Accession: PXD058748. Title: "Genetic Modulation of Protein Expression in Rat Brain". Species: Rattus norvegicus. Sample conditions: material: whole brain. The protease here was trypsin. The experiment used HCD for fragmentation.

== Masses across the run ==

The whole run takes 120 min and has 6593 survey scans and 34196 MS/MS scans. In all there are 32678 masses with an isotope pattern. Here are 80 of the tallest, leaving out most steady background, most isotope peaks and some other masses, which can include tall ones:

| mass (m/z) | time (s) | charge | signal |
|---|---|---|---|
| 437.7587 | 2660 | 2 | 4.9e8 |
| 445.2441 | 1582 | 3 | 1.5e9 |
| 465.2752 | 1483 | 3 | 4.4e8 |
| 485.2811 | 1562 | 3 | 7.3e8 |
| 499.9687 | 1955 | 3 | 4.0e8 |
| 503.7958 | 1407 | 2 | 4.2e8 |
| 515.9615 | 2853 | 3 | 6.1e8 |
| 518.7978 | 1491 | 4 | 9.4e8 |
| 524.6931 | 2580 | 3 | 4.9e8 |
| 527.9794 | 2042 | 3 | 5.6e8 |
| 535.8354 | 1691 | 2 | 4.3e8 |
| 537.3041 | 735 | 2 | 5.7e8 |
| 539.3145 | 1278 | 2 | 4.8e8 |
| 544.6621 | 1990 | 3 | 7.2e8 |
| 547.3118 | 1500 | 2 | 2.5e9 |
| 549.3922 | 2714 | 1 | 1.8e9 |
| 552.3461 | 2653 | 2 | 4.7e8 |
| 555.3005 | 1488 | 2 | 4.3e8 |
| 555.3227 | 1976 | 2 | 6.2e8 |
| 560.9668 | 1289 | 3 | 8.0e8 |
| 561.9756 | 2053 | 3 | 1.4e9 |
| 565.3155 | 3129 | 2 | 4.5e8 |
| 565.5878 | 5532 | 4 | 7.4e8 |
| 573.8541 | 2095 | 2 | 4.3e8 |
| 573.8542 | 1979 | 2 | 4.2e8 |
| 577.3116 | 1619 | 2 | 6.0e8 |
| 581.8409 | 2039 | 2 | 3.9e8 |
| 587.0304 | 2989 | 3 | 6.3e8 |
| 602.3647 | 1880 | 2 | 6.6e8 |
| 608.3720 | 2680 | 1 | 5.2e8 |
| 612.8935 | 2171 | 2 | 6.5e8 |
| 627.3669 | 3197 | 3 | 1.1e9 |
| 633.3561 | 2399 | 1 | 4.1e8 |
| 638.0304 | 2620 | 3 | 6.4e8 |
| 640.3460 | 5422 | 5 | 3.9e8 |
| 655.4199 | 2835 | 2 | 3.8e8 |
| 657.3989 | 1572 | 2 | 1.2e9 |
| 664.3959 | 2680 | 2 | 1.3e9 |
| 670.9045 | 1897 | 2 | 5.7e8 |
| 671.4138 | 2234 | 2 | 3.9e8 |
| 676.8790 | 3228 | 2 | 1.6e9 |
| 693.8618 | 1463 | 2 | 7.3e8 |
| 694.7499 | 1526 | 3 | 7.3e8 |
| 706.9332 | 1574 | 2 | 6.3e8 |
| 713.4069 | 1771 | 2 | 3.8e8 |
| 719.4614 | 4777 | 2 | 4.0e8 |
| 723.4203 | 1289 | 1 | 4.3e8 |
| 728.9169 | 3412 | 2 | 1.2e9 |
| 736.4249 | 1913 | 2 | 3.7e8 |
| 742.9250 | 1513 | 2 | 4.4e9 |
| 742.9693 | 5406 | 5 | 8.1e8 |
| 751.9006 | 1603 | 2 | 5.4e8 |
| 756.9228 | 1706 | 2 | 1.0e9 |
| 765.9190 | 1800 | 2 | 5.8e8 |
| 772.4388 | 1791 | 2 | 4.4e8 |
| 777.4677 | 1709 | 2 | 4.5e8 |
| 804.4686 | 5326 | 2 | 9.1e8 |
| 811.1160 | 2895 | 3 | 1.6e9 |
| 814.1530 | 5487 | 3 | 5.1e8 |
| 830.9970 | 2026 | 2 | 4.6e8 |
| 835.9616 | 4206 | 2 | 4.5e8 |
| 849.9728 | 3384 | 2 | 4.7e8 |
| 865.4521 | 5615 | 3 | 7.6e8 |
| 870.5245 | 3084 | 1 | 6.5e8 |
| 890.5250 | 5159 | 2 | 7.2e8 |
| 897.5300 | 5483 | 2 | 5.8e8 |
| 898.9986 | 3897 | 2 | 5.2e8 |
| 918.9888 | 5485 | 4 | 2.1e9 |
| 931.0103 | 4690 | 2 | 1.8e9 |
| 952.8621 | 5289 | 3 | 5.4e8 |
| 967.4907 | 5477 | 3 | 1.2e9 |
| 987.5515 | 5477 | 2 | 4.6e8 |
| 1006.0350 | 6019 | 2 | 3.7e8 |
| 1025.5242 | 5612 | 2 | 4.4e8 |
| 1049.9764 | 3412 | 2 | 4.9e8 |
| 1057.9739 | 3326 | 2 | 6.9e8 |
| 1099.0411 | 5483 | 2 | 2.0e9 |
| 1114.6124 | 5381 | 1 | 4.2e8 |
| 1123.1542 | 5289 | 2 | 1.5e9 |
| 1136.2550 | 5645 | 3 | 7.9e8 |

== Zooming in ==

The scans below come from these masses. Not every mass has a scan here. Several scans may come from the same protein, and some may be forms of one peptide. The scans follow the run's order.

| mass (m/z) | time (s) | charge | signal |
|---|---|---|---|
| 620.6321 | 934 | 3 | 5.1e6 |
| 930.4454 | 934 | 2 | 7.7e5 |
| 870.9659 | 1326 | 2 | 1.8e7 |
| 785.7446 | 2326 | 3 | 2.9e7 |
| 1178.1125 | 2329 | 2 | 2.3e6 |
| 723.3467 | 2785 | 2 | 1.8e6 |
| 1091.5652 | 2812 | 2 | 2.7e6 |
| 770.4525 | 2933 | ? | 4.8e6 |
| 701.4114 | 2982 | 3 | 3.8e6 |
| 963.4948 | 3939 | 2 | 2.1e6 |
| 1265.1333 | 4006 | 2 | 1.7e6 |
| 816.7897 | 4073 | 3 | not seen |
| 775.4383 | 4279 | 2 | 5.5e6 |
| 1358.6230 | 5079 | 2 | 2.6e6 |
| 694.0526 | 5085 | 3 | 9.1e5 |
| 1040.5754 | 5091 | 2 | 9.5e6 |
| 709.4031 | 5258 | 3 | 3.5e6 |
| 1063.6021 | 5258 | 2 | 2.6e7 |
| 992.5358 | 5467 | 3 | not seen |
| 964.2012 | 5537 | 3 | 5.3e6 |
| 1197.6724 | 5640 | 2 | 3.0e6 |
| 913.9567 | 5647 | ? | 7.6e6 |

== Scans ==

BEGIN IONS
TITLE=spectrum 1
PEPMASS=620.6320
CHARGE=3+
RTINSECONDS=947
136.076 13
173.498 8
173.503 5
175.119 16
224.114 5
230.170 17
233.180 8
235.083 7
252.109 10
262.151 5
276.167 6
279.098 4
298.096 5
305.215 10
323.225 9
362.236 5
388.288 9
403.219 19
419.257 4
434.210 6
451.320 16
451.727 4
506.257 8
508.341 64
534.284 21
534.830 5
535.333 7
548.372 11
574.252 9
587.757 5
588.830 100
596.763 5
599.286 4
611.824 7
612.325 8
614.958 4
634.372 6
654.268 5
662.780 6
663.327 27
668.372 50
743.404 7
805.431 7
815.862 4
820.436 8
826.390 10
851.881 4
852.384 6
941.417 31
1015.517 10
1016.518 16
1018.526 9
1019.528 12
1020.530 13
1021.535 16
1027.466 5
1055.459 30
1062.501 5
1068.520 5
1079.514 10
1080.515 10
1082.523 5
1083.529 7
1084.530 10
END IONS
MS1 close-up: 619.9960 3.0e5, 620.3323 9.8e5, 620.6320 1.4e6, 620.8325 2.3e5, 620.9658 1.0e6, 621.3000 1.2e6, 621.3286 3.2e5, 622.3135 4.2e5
Peak assignments:
- 136.08: immonium Y
- 224.11: internal NH-CO
- 252.11: internal NH
- 279.10: internal YD
- 298.10: internal HC(cam)
- 305.22: cleaved tag
- 362.24: b1
- 403.22: y4^2
- 419.26: b2
- 451.32: y1
- 451.73: y5-NH3^2
- 508.34: y2
- 534.28: b3
- 587.76: b8-H2O^2
- 596.76: b8^2
- 599.29: y7^2
- 614.96: prec-NH3^3
- 663.33: b4
- 668.37: y3
- 805.43: y4
- 826.39: b5
- 941.42: b6
- 1027.47: a7
- 1055.46: b7
Top candidate: (tmtpro)-GGDEYDNHC(cam)GK(tmtpro) [99%]
Protein: Cation-dependent mannose-6-phosphate receptor (M6pr, Q6AY20)

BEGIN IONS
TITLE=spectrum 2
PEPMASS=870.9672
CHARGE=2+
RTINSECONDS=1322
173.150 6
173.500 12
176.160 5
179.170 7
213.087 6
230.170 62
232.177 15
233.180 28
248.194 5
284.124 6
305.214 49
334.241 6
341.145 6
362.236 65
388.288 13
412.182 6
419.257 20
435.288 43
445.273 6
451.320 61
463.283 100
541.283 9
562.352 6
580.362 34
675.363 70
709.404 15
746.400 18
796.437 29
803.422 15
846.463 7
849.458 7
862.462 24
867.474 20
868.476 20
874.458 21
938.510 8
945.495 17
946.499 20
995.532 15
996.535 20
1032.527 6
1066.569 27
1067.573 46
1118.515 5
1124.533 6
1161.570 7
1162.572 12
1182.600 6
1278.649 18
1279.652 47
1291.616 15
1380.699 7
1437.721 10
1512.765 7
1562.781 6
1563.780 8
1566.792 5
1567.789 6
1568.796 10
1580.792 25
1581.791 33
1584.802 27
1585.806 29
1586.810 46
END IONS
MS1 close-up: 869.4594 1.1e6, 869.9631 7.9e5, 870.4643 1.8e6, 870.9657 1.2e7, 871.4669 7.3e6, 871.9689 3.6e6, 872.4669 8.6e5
Peak assignments:
- 213.09: internal PD
- 284.12: internal PDA
- 305.21: cleaved tag
- 334.24: a1
- 341.15: internal PDAG
- 362.24: b1
- 412.18: internal PDAGA
- 435.29: a2
- 445.27: b2-H2O
- 451.32: y1
- 463.28: b2
- 562.35: y2-H2O
- 580.36: y2
- 675.36: b4
- 709.40: y3
- 746.40: b5
- 796.44: y4
- 803.42: b6
- 846.46: a7
- 849.46: y5-H2O
- 867.47: y5
- 868.48: y5 13C
- 874.46: b7
- 938.51: y6
- 945.50: b8
- 995.53: y7
- 1032.53: b9
- 1066.57: y8
- 1161.57: b10
- 1278.65: y10
Top candidate: (tmtpro)-GTPDAGAASEEK(tmtpro) [99%]
Protein: Eukaryotic translation initiation factor 5B (Eif5b, B2GUV7)

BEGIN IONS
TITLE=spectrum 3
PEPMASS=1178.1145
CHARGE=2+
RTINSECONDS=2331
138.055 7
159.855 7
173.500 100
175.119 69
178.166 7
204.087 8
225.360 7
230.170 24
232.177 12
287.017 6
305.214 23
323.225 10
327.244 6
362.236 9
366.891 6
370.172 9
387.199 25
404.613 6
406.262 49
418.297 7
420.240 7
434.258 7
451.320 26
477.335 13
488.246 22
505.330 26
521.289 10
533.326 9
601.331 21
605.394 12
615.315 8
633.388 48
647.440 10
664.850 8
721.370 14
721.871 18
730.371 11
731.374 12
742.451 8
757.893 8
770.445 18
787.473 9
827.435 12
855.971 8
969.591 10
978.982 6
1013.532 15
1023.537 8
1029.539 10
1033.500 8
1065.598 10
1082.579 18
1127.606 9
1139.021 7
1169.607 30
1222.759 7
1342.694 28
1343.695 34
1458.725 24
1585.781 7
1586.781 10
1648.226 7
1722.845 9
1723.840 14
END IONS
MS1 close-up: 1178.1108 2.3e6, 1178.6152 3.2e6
Peak assignments:
- 175.12: y1
- 305.21: cleaved tag
- 370.17: y3-NH3
- 387.20: y3
- 406.26: b1
- 477.34: a2
- 488.25: y4
- 505.33: b2
- 601.33: y5
- 605.39: a3
- 633.39: b3
- 721.37: b10^2
- 721.87: b10^2 13C
- 730.37: y6
- 742.45: a4
- 770.45: b4
- 1013.53: b6
- 1127.61: y10
- 1169.61: prec-NH3^2
- 1342.69: y12
- 1343.70: y12 13C
- 1585.78: y14
- 1586.78: y14 13C
- 1722.85: y15
- 1723.84: y15 13C
Top candidate: (tmtpro)-TVQHQDSQVNALEITPDR [99%]
Protein: Target of rapamycin complex subunit LST8 (Mlst8, Q9Z2K5)

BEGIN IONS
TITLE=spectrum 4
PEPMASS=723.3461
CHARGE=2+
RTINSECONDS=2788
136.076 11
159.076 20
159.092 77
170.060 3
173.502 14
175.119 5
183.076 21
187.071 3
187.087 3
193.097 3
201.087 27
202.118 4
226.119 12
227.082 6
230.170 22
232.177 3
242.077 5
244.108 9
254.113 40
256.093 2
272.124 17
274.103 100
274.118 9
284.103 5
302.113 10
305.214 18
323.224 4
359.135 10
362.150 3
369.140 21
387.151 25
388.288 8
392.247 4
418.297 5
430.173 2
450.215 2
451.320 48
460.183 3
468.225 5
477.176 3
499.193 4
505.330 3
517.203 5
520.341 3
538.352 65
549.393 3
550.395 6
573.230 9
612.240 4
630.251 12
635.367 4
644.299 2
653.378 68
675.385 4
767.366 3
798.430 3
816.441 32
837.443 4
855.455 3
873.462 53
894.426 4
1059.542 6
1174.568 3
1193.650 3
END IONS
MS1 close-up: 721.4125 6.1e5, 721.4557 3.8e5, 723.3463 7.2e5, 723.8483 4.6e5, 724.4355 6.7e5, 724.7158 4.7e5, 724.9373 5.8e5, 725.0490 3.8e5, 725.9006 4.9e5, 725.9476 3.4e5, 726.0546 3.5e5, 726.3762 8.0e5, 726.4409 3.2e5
Peak assignments:
- 136.08: immonium Y
- 159.08: internal SA
- 159.09: immonium W
- 183.08: b2-H2O
- 187.07: internal AD
- 201.09: b2
- 244.11: internal WG
- 254.11: b3-H2O
- 256.09: internal SAD-H2O
- 272.12: b3
- 274.10: internal SAD
- 274.12: internal DW-CO
- 302.11: internal DW
- 305.21: cleaved tag
- 359.14: internal DWG
- 369.14: b4-H2O
- 387.15: b4
- 430.17: internal ADWG
- 451.32: y1
- 460.18: internal SADW
- 520.34: y2-H2O
- 538.35: y2
- 573.23: b5
- 612.24: b6-H2O
- 630.25: b6
- 635.37: y3-H2O
- 653.38: y3
- 798.43: y4-H2O
- 816.44: y4
- 855.46: y5-H2O
- 873.46: y5
- 1059.54: y6
- 1174.57: y7
Top candidate: (ac)-ASADWGYDSK(tmtpro) [99%]
Protein: Carbonic anhydrase 1 (Ca1, B0BNN3)

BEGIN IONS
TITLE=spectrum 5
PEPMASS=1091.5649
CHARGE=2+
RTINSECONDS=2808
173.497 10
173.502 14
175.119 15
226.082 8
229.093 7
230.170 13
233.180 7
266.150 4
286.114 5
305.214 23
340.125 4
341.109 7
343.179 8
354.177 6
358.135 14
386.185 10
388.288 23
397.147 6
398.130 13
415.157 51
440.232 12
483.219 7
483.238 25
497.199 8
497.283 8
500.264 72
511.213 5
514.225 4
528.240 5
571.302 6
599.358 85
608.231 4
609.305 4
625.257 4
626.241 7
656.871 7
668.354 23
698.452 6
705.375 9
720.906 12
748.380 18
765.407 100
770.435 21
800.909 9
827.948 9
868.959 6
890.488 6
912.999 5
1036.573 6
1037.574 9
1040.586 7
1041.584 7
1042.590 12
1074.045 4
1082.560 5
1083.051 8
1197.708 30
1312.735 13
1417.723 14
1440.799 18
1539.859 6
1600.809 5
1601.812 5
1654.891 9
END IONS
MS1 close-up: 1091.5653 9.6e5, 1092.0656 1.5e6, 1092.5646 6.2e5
Peak assignments:
- 175.12: y1
- 226.08: b2-H2O
- 229.09: internal NN
- 266.15: internal PPA
- 286.11: internal NNG
- 305.21: cleaved tag
- 340.13: b3-H2O
- 341.11: b3-NH3
- 358.14: b3
- 386.19: y3-NH3
- 397.15: b4-H2O
- 398.13: b4-NH3
- 415.16: b4
- 483.24: y4-NH3
- 500.26: y4
- 511.21: b5-NH3
- 528.24: b5
- 571.30: y5
- 599.36: y8^2
- 625.26: b6-H2O
- 626.24: b6-NH3
- 656.87: y9^2
- 668.35: y6
- 698.45: internal K(tmtpro)PPA
- 720.91: y10^2
- 748.38: y7-NH3
- 765.41: y7
- 770.44: y11^2
- 827.95: y12^2
- 913.00: y14^2
- 1082.56: prec-H2O^2
- 1083.05: prec-NH3^2
- 1197.71: y8
- 1312.74: y9
- 1417.72: b10
- 1440.80: y10
- 1539.86: y11
- 1654.89: y12
Top candidate: (ac)-SNNGLDVQDK(tmtpro)PPAPPMR [99%]
Protein: Serine/threonine-protein kinase PAK 1 (Pak1, P35465)

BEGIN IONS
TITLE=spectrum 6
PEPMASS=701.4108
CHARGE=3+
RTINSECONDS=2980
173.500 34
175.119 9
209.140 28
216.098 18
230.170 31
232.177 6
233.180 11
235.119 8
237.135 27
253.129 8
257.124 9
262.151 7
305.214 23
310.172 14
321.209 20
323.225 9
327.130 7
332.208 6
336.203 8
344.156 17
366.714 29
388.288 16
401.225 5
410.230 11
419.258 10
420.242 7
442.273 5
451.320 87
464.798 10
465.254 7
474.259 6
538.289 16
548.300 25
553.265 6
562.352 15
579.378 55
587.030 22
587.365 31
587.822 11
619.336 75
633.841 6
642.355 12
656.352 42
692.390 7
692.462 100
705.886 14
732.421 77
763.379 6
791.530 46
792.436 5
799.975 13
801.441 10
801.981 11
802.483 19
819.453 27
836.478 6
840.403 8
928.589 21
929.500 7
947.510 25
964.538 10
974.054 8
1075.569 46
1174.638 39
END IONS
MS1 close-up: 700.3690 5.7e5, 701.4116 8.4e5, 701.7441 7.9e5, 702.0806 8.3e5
Peak assignments:
- 209.14: internal VH-CO
- 216.10: internal SQ
- 237.14: internal VH
- 257.12: internal QQ
- 305.21: cleaved tag
- 336.20: internal VHV
- 344.16: internal SQQ
- 419.26: b1
- 451.32: y1
- 464.80: y5^2
- 548.30: b2
- 562.35: y2-NH3
- 579.38: y2
- 619.34: b3
- 656.35: b9^2
- 692.46: y3
- 705.89: b10^2
- 732.42: b4
- 791.53: y4
- 801.44: b5-H2O
- 819.45: b5
- 928.59: y5
- 929.50: b6-H2O
- 947.51: b6
- 1075.57: b7
- 1174.64: b8
Top candidate: (tmtpro)-NEAISQQVHVLQK(tmtpro) [99%]
Protein: Ectopic P-granules 5 autophagy tethering factor (Epg5, A0A0G2JZ84)

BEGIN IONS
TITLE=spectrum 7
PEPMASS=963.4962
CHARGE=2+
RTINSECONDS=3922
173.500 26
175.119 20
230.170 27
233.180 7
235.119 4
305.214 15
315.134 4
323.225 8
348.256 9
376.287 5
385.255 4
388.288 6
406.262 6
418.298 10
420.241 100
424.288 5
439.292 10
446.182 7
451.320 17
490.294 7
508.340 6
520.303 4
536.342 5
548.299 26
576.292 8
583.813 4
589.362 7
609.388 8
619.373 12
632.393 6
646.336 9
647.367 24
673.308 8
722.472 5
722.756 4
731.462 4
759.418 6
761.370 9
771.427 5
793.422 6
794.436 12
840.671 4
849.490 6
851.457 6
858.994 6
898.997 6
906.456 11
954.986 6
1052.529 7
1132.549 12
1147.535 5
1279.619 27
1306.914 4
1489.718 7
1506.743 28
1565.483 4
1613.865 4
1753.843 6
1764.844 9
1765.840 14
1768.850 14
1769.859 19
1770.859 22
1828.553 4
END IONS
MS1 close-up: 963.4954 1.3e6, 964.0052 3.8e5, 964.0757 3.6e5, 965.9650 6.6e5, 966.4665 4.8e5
Peak assignments:
- 175.12: y1
- 305.21: cleaved tag
- 420.24: b1
- 446.18: y3-NH3
- 520.30: a2
- 548.30: b2
- 576.29: y4
- 619.37: a3
- 647.37: b3
- 673.31: y5-NH3
- 761.37: y6
- 794.44: b4
- 851.46: b5
- 954.99: prec-NH3^2
- 1052.53: b7
- 1132.55: y10
- 1279.62: y11
- 1489.72: y13-NH3
- 1506.74: y13
Top candidate: (tmtpro)-DQVFGSNLANLC(cam)QR [99%]
Protein: Rho GTPase-activating protein 12 (Arhgap12, A0A8I6AN18)

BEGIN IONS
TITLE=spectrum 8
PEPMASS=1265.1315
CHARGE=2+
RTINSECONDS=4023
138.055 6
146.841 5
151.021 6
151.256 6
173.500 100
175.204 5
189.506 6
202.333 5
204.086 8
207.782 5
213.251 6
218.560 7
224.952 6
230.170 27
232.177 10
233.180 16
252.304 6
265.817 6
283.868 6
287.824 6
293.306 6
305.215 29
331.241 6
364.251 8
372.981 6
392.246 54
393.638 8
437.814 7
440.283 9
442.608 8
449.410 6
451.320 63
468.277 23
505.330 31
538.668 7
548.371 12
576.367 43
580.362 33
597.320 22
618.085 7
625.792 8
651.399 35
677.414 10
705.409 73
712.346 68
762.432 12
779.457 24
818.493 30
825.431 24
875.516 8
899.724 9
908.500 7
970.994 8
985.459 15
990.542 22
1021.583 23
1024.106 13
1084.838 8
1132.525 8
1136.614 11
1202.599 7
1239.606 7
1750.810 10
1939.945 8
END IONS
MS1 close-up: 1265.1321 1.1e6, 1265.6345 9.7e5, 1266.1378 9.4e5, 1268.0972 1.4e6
Peak assignments:
- 305.22: cleaved tag
- 364.25: a1
- 392.25: b1
- 451.32: y1
- 505.33: b2
- 548.37: a3
- 576.37: b3
- 580.36: y2
- 651.40: y3
- 677.41: a4
- 705.41: b4
- 762.43: y4-NH3
- 779.46: y4
- 818.49: b5
- 875.52: b6
- 908.50: y5
- 990.54: b7
- 1021.58: y6
- 1136.61: y7
- 1750.81: b13
Top candidate: (tmtpro)-SLAELGDC(cam)NEDLEQAEK(tmtpro) [99%]
Protein: Spondin-1 (Spon1, P35446)

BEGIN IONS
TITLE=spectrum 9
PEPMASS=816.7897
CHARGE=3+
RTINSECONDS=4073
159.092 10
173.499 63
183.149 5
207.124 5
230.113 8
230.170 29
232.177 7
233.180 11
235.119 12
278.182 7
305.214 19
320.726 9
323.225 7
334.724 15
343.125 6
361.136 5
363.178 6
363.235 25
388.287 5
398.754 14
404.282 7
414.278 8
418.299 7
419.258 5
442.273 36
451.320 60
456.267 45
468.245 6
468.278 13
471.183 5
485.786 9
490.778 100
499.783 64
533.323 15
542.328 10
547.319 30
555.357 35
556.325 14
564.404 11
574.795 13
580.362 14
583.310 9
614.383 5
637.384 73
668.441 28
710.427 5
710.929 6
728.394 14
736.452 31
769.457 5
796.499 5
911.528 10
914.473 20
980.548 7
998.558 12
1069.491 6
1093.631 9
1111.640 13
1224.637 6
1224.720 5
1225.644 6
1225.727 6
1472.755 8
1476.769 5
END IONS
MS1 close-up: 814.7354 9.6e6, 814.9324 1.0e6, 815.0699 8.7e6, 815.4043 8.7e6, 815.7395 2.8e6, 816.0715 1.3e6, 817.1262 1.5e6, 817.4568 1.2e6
Peak assignments:
- 230.11: internal TQ
- 278.18: b2^2
- 305.21: cleaved tag
- 334.72: b3^2
- 361.14: internal GSDT
- 363.24: b4^2
- 398.75: b5^2
- 414.28: a1
- 442.27: b1
- 451.32: y1
- 456.27: b6^2
- 490.78: b7-H2O^2
- 499.78: b7^2
- 547.32: b8-H2O^2
- 555.36: b2
- 556.33: b8^2
- 580.36: y2
- 637.38: y3
- 668.44: b3
- 736.45: y4
- 796.50: b5
- 911.53: b6
- 980.55: b7-H2O
- 998.56: b7
- 1093.63: b8-H2O
- 1111.64: b8
- 1224.64: y9
- 1224.72: b9
- 1225.64: y9 13C
- 1225.73: b9 13C
Top candidate: (tmtpro)-HLIGADSLIGSDTQVGEK(tmtpro) [99%]
Protein: Translation initiation factor eIF2B subunit gamma (Eif2b3, P70541)

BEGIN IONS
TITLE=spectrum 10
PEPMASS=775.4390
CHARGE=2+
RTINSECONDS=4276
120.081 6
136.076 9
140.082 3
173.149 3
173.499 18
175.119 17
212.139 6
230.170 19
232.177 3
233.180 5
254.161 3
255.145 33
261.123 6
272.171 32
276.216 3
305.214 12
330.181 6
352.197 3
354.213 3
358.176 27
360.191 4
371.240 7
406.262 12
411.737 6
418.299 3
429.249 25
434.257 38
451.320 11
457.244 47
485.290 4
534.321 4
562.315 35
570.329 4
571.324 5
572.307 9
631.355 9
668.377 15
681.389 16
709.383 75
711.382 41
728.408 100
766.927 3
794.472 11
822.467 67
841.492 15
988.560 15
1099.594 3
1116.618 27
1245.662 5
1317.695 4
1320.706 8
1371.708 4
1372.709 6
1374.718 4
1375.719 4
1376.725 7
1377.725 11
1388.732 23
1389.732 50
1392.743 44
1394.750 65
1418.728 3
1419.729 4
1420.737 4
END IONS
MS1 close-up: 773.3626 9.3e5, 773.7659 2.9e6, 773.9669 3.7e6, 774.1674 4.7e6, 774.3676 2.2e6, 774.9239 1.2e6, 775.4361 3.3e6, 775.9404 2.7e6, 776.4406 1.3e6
Peak assignments:
- 120.08: immonium F
- 136.08: immonium Y
- 175.12: y1
- 254.16: y2-H2O
- 255.15: y2-NH3
- 261.12: internal PY
- 272.17: y2
- 305.21: cleaved tag
- 354.21: y3-NH3
- 358.18: internal PPY
- 360.19: internal PYV
- 371.24: y3
- 406.26: a1
- 434.26: b1
- 457.24: internal PPYV
- 534.32: a2
- 562.32: b2
- 631.36: y5
- 681.39: a3
- 709.38: b3
- 711.38: y6-NH3
- 728.41: y6
- 766.93: prec-NH3^2
- 794.47: a4
- 822.47: b4
- 841.49: y7
- 988.56: y8
- 1099.59: y9-NH3
- 1116.62: y9
Top candidate: (tmtpro)-EQFIPPYVPR [99%]
Protein: Epidermal growth factor receptor kinase substrate 8 (Eps8, F1M3L7)

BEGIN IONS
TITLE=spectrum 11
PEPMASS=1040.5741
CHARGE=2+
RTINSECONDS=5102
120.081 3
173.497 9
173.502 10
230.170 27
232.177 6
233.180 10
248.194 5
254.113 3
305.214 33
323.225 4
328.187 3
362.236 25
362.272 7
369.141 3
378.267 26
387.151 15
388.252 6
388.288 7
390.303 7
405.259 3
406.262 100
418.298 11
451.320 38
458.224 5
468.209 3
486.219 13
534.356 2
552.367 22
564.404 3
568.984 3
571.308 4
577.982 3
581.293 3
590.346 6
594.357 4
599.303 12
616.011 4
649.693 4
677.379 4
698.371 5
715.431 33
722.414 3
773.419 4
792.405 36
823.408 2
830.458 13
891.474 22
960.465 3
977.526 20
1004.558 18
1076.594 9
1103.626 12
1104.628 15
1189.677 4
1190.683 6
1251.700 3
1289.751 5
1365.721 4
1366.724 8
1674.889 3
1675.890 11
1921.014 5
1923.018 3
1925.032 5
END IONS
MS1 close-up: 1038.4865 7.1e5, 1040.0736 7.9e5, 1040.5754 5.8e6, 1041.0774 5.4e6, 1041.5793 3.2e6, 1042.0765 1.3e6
Peak assignments:
- 120.08: immonium F
- 305.21: cleaved tag
- 328.19: internal DVL
- 378.27: a1
- 387.15: internal PSSD
- 406.26: b1
- 451.32: y1
- 486.22: internal PSSDV
- 534.36: y2-H2O
- 552.37: y2
- 590.35: b3
- 599.30: internal PSSDVL
- 677.38: b4
- 715.43: y3
- 792.41: b5
- 830.46: y4
- 891.47: b6
- 977.53: y5
- 1004.56: b7
- 1076.59: y6
- 1103.63: b8
- 1104.63: b8 13C
- 1189.68: y7
- 1365.72: b10
- 1674.89: y12
Top candidate: (tmtpro)-TPSSDVLVFDYTK(tmtpro) [99%]
Protein: Histone-binding protein RBBP7 (Rbbp7, Q71UF4)

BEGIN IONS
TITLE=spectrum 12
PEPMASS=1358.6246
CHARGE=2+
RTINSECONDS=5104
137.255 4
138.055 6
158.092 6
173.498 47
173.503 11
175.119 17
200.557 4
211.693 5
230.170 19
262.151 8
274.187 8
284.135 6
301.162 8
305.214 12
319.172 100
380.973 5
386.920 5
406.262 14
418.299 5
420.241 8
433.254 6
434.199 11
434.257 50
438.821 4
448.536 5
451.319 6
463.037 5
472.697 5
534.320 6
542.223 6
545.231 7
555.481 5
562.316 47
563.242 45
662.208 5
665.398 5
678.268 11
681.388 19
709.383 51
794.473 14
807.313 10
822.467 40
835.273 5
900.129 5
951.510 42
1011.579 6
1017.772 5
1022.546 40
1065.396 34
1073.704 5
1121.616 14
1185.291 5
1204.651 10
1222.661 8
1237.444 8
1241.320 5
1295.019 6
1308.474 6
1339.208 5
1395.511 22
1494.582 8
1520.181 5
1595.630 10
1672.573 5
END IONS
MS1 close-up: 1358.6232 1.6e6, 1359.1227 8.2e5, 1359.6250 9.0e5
Peak assignments:
- 158.09: y1-NH3
- 175.12: y1
- 262.15: y2
- 301.16: y3-H2O
- 305.21: cleaved tag
- 319.17: y3
- 406.26: a1
- 434.20: y4
- 434.26: b1
- 534.32: a2
- 545.23: y5-H2O
- 562.32: b2
- 563.24: y5
- 678.27: y6
- 681.39: a3
- 709.38: b3
- 794.47: a4
- 807.31: y7
- 822.47: b4
- 951.51: b5
- 1022.55: b6
- 1065.40: y9
- 1121.62: b7
- 1204.65: b8-H2O
- 1222.66: b8
- 1237.44: y11
- 1308.47: y12
- 1395.51: y13
- 1494.58: y14
- 1595.63: y15
Top candidate: (tmtpro)-EQFLEAVTVSAGDEEEDEDGSR [99%]
Protein: Sodium/calcium exchanger 2 (Slc8a2, P48768)

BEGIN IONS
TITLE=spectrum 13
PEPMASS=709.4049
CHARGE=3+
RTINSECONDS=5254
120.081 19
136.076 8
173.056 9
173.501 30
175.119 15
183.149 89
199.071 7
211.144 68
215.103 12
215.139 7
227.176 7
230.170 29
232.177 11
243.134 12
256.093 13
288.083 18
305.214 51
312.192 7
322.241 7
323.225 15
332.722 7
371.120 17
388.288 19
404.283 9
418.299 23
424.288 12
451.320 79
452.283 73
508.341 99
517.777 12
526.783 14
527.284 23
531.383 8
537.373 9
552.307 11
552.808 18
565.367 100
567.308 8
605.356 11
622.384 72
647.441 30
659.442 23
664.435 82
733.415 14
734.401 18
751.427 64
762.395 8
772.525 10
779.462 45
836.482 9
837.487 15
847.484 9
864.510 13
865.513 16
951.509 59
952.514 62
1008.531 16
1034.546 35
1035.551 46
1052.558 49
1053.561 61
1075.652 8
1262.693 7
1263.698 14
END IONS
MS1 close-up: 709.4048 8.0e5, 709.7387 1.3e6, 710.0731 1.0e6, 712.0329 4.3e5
Peak assignments:
- 120.08: immonium F
- 173.06: internal DG
- 183.15: internal PL-CO
- 211.14: internal PL
- 215.10: internal VD
- 215.14: internal IE-CO
- 227.18: internal LI
- 243.13: internal IE
- 288.08: internal DGD
- 305.21: cleaved tag
- 312.19: internal TPL
- 424.29: a1
- 451.32: y1
- 452.28: b1
- 508.34: y2
- 537.37: a2
- 565.37: b2
- 605.36: y3-NH3
- 622.38: y3
- 664.44: b3
- 733.42: y4-H2O
- 734.40: y4-NH3
- 751.43: y4
- 779.46: b4
- 836.48: b5
- 847.48: y5-NH3
- 864.51: y5
- 951.51: b6
- 952.51: b6 13C
- 1034.55: b7-H2O
- 1035.55: b7-H2O 13C
- 1052.56: b7
- 1053.56: b7 13C
- 1262.69: b9
Top candidate: (tmtpro)-FIVDGDTPLIENGK(tmtpro) [99%]
Protein: Unconventional myosin-Id (Myo1d, Q63357)

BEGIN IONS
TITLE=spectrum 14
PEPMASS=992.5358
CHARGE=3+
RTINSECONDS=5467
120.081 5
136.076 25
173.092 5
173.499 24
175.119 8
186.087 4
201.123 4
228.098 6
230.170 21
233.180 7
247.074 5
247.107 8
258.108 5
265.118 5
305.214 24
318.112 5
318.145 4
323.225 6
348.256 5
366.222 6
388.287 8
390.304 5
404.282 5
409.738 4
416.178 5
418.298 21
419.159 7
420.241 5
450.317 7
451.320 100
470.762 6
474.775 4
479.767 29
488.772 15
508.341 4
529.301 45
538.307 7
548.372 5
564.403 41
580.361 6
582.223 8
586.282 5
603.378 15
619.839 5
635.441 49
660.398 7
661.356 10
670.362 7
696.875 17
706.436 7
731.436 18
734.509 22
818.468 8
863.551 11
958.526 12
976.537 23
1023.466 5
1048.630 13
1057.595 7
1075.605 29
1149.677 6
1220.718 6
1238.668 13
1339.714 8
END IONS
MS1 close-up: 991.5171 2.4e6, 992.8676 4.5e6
Peak assignments:
- 136.08: immonium Y
- 173.09: internal TA
- 186.09: internal GQ
- 201.12: internal TV
- 247.07: internal MD
- 247.11: internal YT-H2O
- 258.11: internal QE
- 265.12: internal YT
- 305.21: cleaved tag
- 318.11: internal AMD
- 390.30: a1
- 416.18: internal TGQE
- 418.30: b1
- 419.16: internal TAMD
- 451.32: y1
- 564.40: y2
- 603.38: b3
- 635.44: y3
- 660.40: b4
- 731.44: b5
- 734.51: y4
- 818.47: b6
- 863.55: y5
- 958.53: b8-H2O
- 976.54: b8
- 1048.63: y7
- 1057.60: b9-H2O
- 1075.61: b9
- 1149.68: y8
- 1220.72: y9
- 1238.67: b10
- 1339.71: b11
Top candidate: (tmtpro)-IGQGASGTVYTAMDVATGQEVAIK(tmtpro) [99%]
Protein: Serine/threonine-protein kinase PAK 1 (Pak1, P35465)

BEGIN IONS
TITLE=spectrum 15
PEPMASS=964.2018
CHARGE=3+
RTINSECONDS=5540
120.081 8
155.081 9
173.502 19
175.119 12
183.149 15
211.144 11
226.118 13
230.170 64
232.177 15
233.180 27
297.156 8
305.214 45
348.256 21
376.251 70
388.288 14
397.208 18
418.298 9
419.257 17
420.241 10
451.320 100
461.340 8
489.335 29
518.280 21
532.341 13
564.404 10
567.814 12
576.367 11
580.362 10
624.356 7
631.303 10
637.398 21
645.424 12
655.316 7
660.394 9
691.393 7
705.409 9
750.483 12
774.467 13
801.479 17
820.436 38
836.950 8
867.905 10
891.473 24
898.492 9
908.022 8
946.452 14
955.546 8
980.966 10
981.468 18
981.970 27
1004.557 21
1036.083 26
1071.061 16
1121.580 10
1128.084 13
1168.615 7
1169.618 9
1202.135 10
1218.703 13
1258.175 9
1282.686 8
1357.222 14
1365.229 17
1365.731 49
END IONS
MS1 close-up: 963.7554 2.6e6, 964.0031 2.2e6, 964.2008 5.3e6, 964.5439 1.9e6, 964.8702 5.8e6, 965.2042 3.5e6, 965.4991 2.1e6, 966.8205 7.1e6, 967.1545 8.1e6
Peak assignments:
- 305.21: cleaved tag
- 348.26: a1
- 376.25: b1
- 451.32: y1
- 461.34: a2
- 489.34: b2
- 576.37: b3
- 637.40: y2
- 705.41: b4
- 750.48: y3
- 820.44: b5
- 836.95: b13^2
- 891.47: b6
- 1004.56: b7
- 1036.08: y15^2
- 1071.06: b17^2
- 1218.70: y7
- 1258.18: y19^2
Top candidate: (tmtpro)-ALSEDAIQNAAQRPLEELWK(tmtpro) [99%]
Protein: dTMP kinase (Dtymk, A0ABK0L3Q7)

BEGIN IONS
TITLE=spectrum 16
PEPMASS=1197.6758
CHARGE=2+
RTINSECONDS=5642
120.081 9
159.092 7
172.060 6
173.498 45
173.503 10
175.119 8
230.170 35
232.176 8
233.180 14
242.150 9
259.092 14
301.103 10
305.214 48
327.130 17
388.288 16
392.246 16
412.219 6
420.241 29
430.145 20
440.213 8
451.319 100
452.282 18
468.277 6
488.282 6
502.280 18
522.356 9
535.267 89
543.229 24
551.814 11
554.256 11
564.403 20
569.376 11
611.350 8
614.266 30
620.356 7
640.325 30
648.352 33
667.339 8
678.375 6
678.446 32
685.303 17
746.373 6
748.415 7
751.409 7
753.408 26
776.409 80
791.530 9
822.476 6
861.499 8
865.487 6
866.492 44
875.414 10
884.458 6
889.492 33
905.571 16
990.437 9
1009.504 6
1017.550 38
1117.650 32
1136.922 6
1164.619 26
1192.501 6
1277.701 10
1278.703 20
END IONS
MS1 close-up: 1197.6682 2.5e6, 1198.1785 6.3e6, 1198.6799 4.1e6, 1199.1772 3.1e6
Peak assignments:
- 120.08: immonium F
- 242.15: internal IQ
- 305.21: cleaved tag
- 327.13: internal PDN
- 392.25: a1
- 420.24: b1
- 440.21: internal LPDN
- 451.32: y1
- 535.27: b2
- 554.26: internal PDNIN
- 564.40: y2
- 620.36: a3
- 648.35: b3
- 667.34: internal PDNINI
- 678.45: y3
- 748.42: a4
- 776.41: b4
- 791.53: y4
- 861.50: a5
- 865.49: y12-NH3^2
- 889.49: b5
- 905.57: y5
- 1017.55: b6
- 1117.65: y7
- 1164.62: b7
- 1277.70: b8
Top candidate: (tmtpro)-DDIQIQFLPDNINIK(tmtpro) [99%]
Protein: NudC domain-containing protein 1 (Nudcd1, A0A9K3Y8F7)

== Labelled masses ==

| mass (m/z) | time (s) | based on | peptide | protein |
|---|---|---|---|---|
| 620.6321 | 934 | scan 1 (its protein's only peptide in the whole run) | (tmtpro)-GGDEYDNHC(cam)GK(tmtpro) | M6pr (rests on one peptide) |
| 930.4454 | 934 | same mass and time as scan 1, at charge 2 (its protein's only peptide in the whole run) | (tmtpro)-GGDEYDNHC(cam)GK(tmtpro) | M6pr (rests on one peptide) |
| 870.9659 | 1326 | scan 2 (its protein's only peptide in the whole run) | (tmtpro)-GTPDAGAASEEK(tmtpro) | Eif5b (rests on one peptide) |
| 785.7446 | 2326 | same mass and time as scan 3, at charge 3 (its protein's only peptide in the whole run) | (tmtpro)-TVQHQDSQVNALEITPDR | Mlst8 (rests on one peptide) |
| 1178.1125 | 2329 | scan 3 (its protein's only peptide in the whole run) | (tmtpro)-TVQHQDSQVNALEITPDR | Mlst8 (rests on one peptide) |
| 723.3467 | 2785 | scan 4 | (ac)-ASADWGYDSK(tmtpro) | Ca1 |
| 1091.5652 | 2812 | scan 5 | (ac)-SNNGLDVQDK(tmtpro)PPAPPMR | Pak1 |
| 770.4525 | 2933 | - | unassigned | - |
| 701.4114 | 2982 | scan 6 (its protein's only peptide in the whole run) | (tmtpro)-NEAISQQVHVLQK(tmtpro) | Epg5 (rests on one peptide) |
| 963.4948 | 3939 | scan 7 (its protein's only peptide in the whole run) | (tmtpro)-DQVFGSNLANLC(cam)QR | Arhgap12 (rests on one peptide) |
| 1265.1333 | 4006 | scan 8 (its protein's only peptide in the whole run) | (tmtpro)-SLAELGDC(cam)NEDLEQAEK(tmtpro) | Spon1 (rests on one peptide) |
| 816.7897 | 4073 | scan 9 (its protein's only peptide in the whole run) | (tmtpro)-HLIGADSLIGSDTQVGEK(tmtpro) | Eif2b3 (rests on one peptide) |
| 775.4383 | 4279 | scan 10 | (tmtpro)-EQFIPPYVPR | Eps8 |
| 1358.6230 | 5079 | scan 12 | (tmtpro)-EQFLEAVTVSAGDEEEDEDGSR | Slc8a2 |
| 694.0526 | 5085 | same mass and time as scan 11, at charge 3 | (tmtpro)-TPSSDVLVFDYTK(tmtpro) | Rbbp7 |
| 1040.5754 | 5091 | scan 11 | (tmtpro)-TPSSDVLVFDYTK(tmtpro) | Rbbp7 |
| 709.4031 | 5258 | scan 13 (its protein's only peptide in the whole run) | (tmtpro)-FIVDGDTPLIENGK(tmtpro) | Myo1d (rests on one peptide) |
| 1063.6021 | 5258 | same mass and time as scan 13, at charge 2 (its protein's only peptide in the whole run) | (tmtpro)-FIVDGDTPLIENGK(tmtpro) | Myo1d (rests on one peptide) |
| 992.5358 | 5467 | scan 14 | (tmtpro)-IGQGASGTVYTAMDVATGQEVAIK(tmtpro) | Pak1 |
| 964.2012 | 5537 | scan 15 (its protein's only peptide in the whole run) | (tmtpro)-ALSEDAIQNAAQRPLEELWK(tmtpro) | Dtymk (rests on one peptide) |
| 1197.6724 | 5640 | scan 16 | (tmtpro)-DDIQIQFLPDNINIK(tmtpro) | Nudcd1 |
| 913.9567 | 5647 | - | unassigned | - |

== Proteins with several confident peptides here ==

- Scans 5 and 14: 2 peptides of Serine/threonine-protein kinase PAK 1 (Pak1, P35465). These scans cover residues 2-18 and 275-298 of its 544 residues.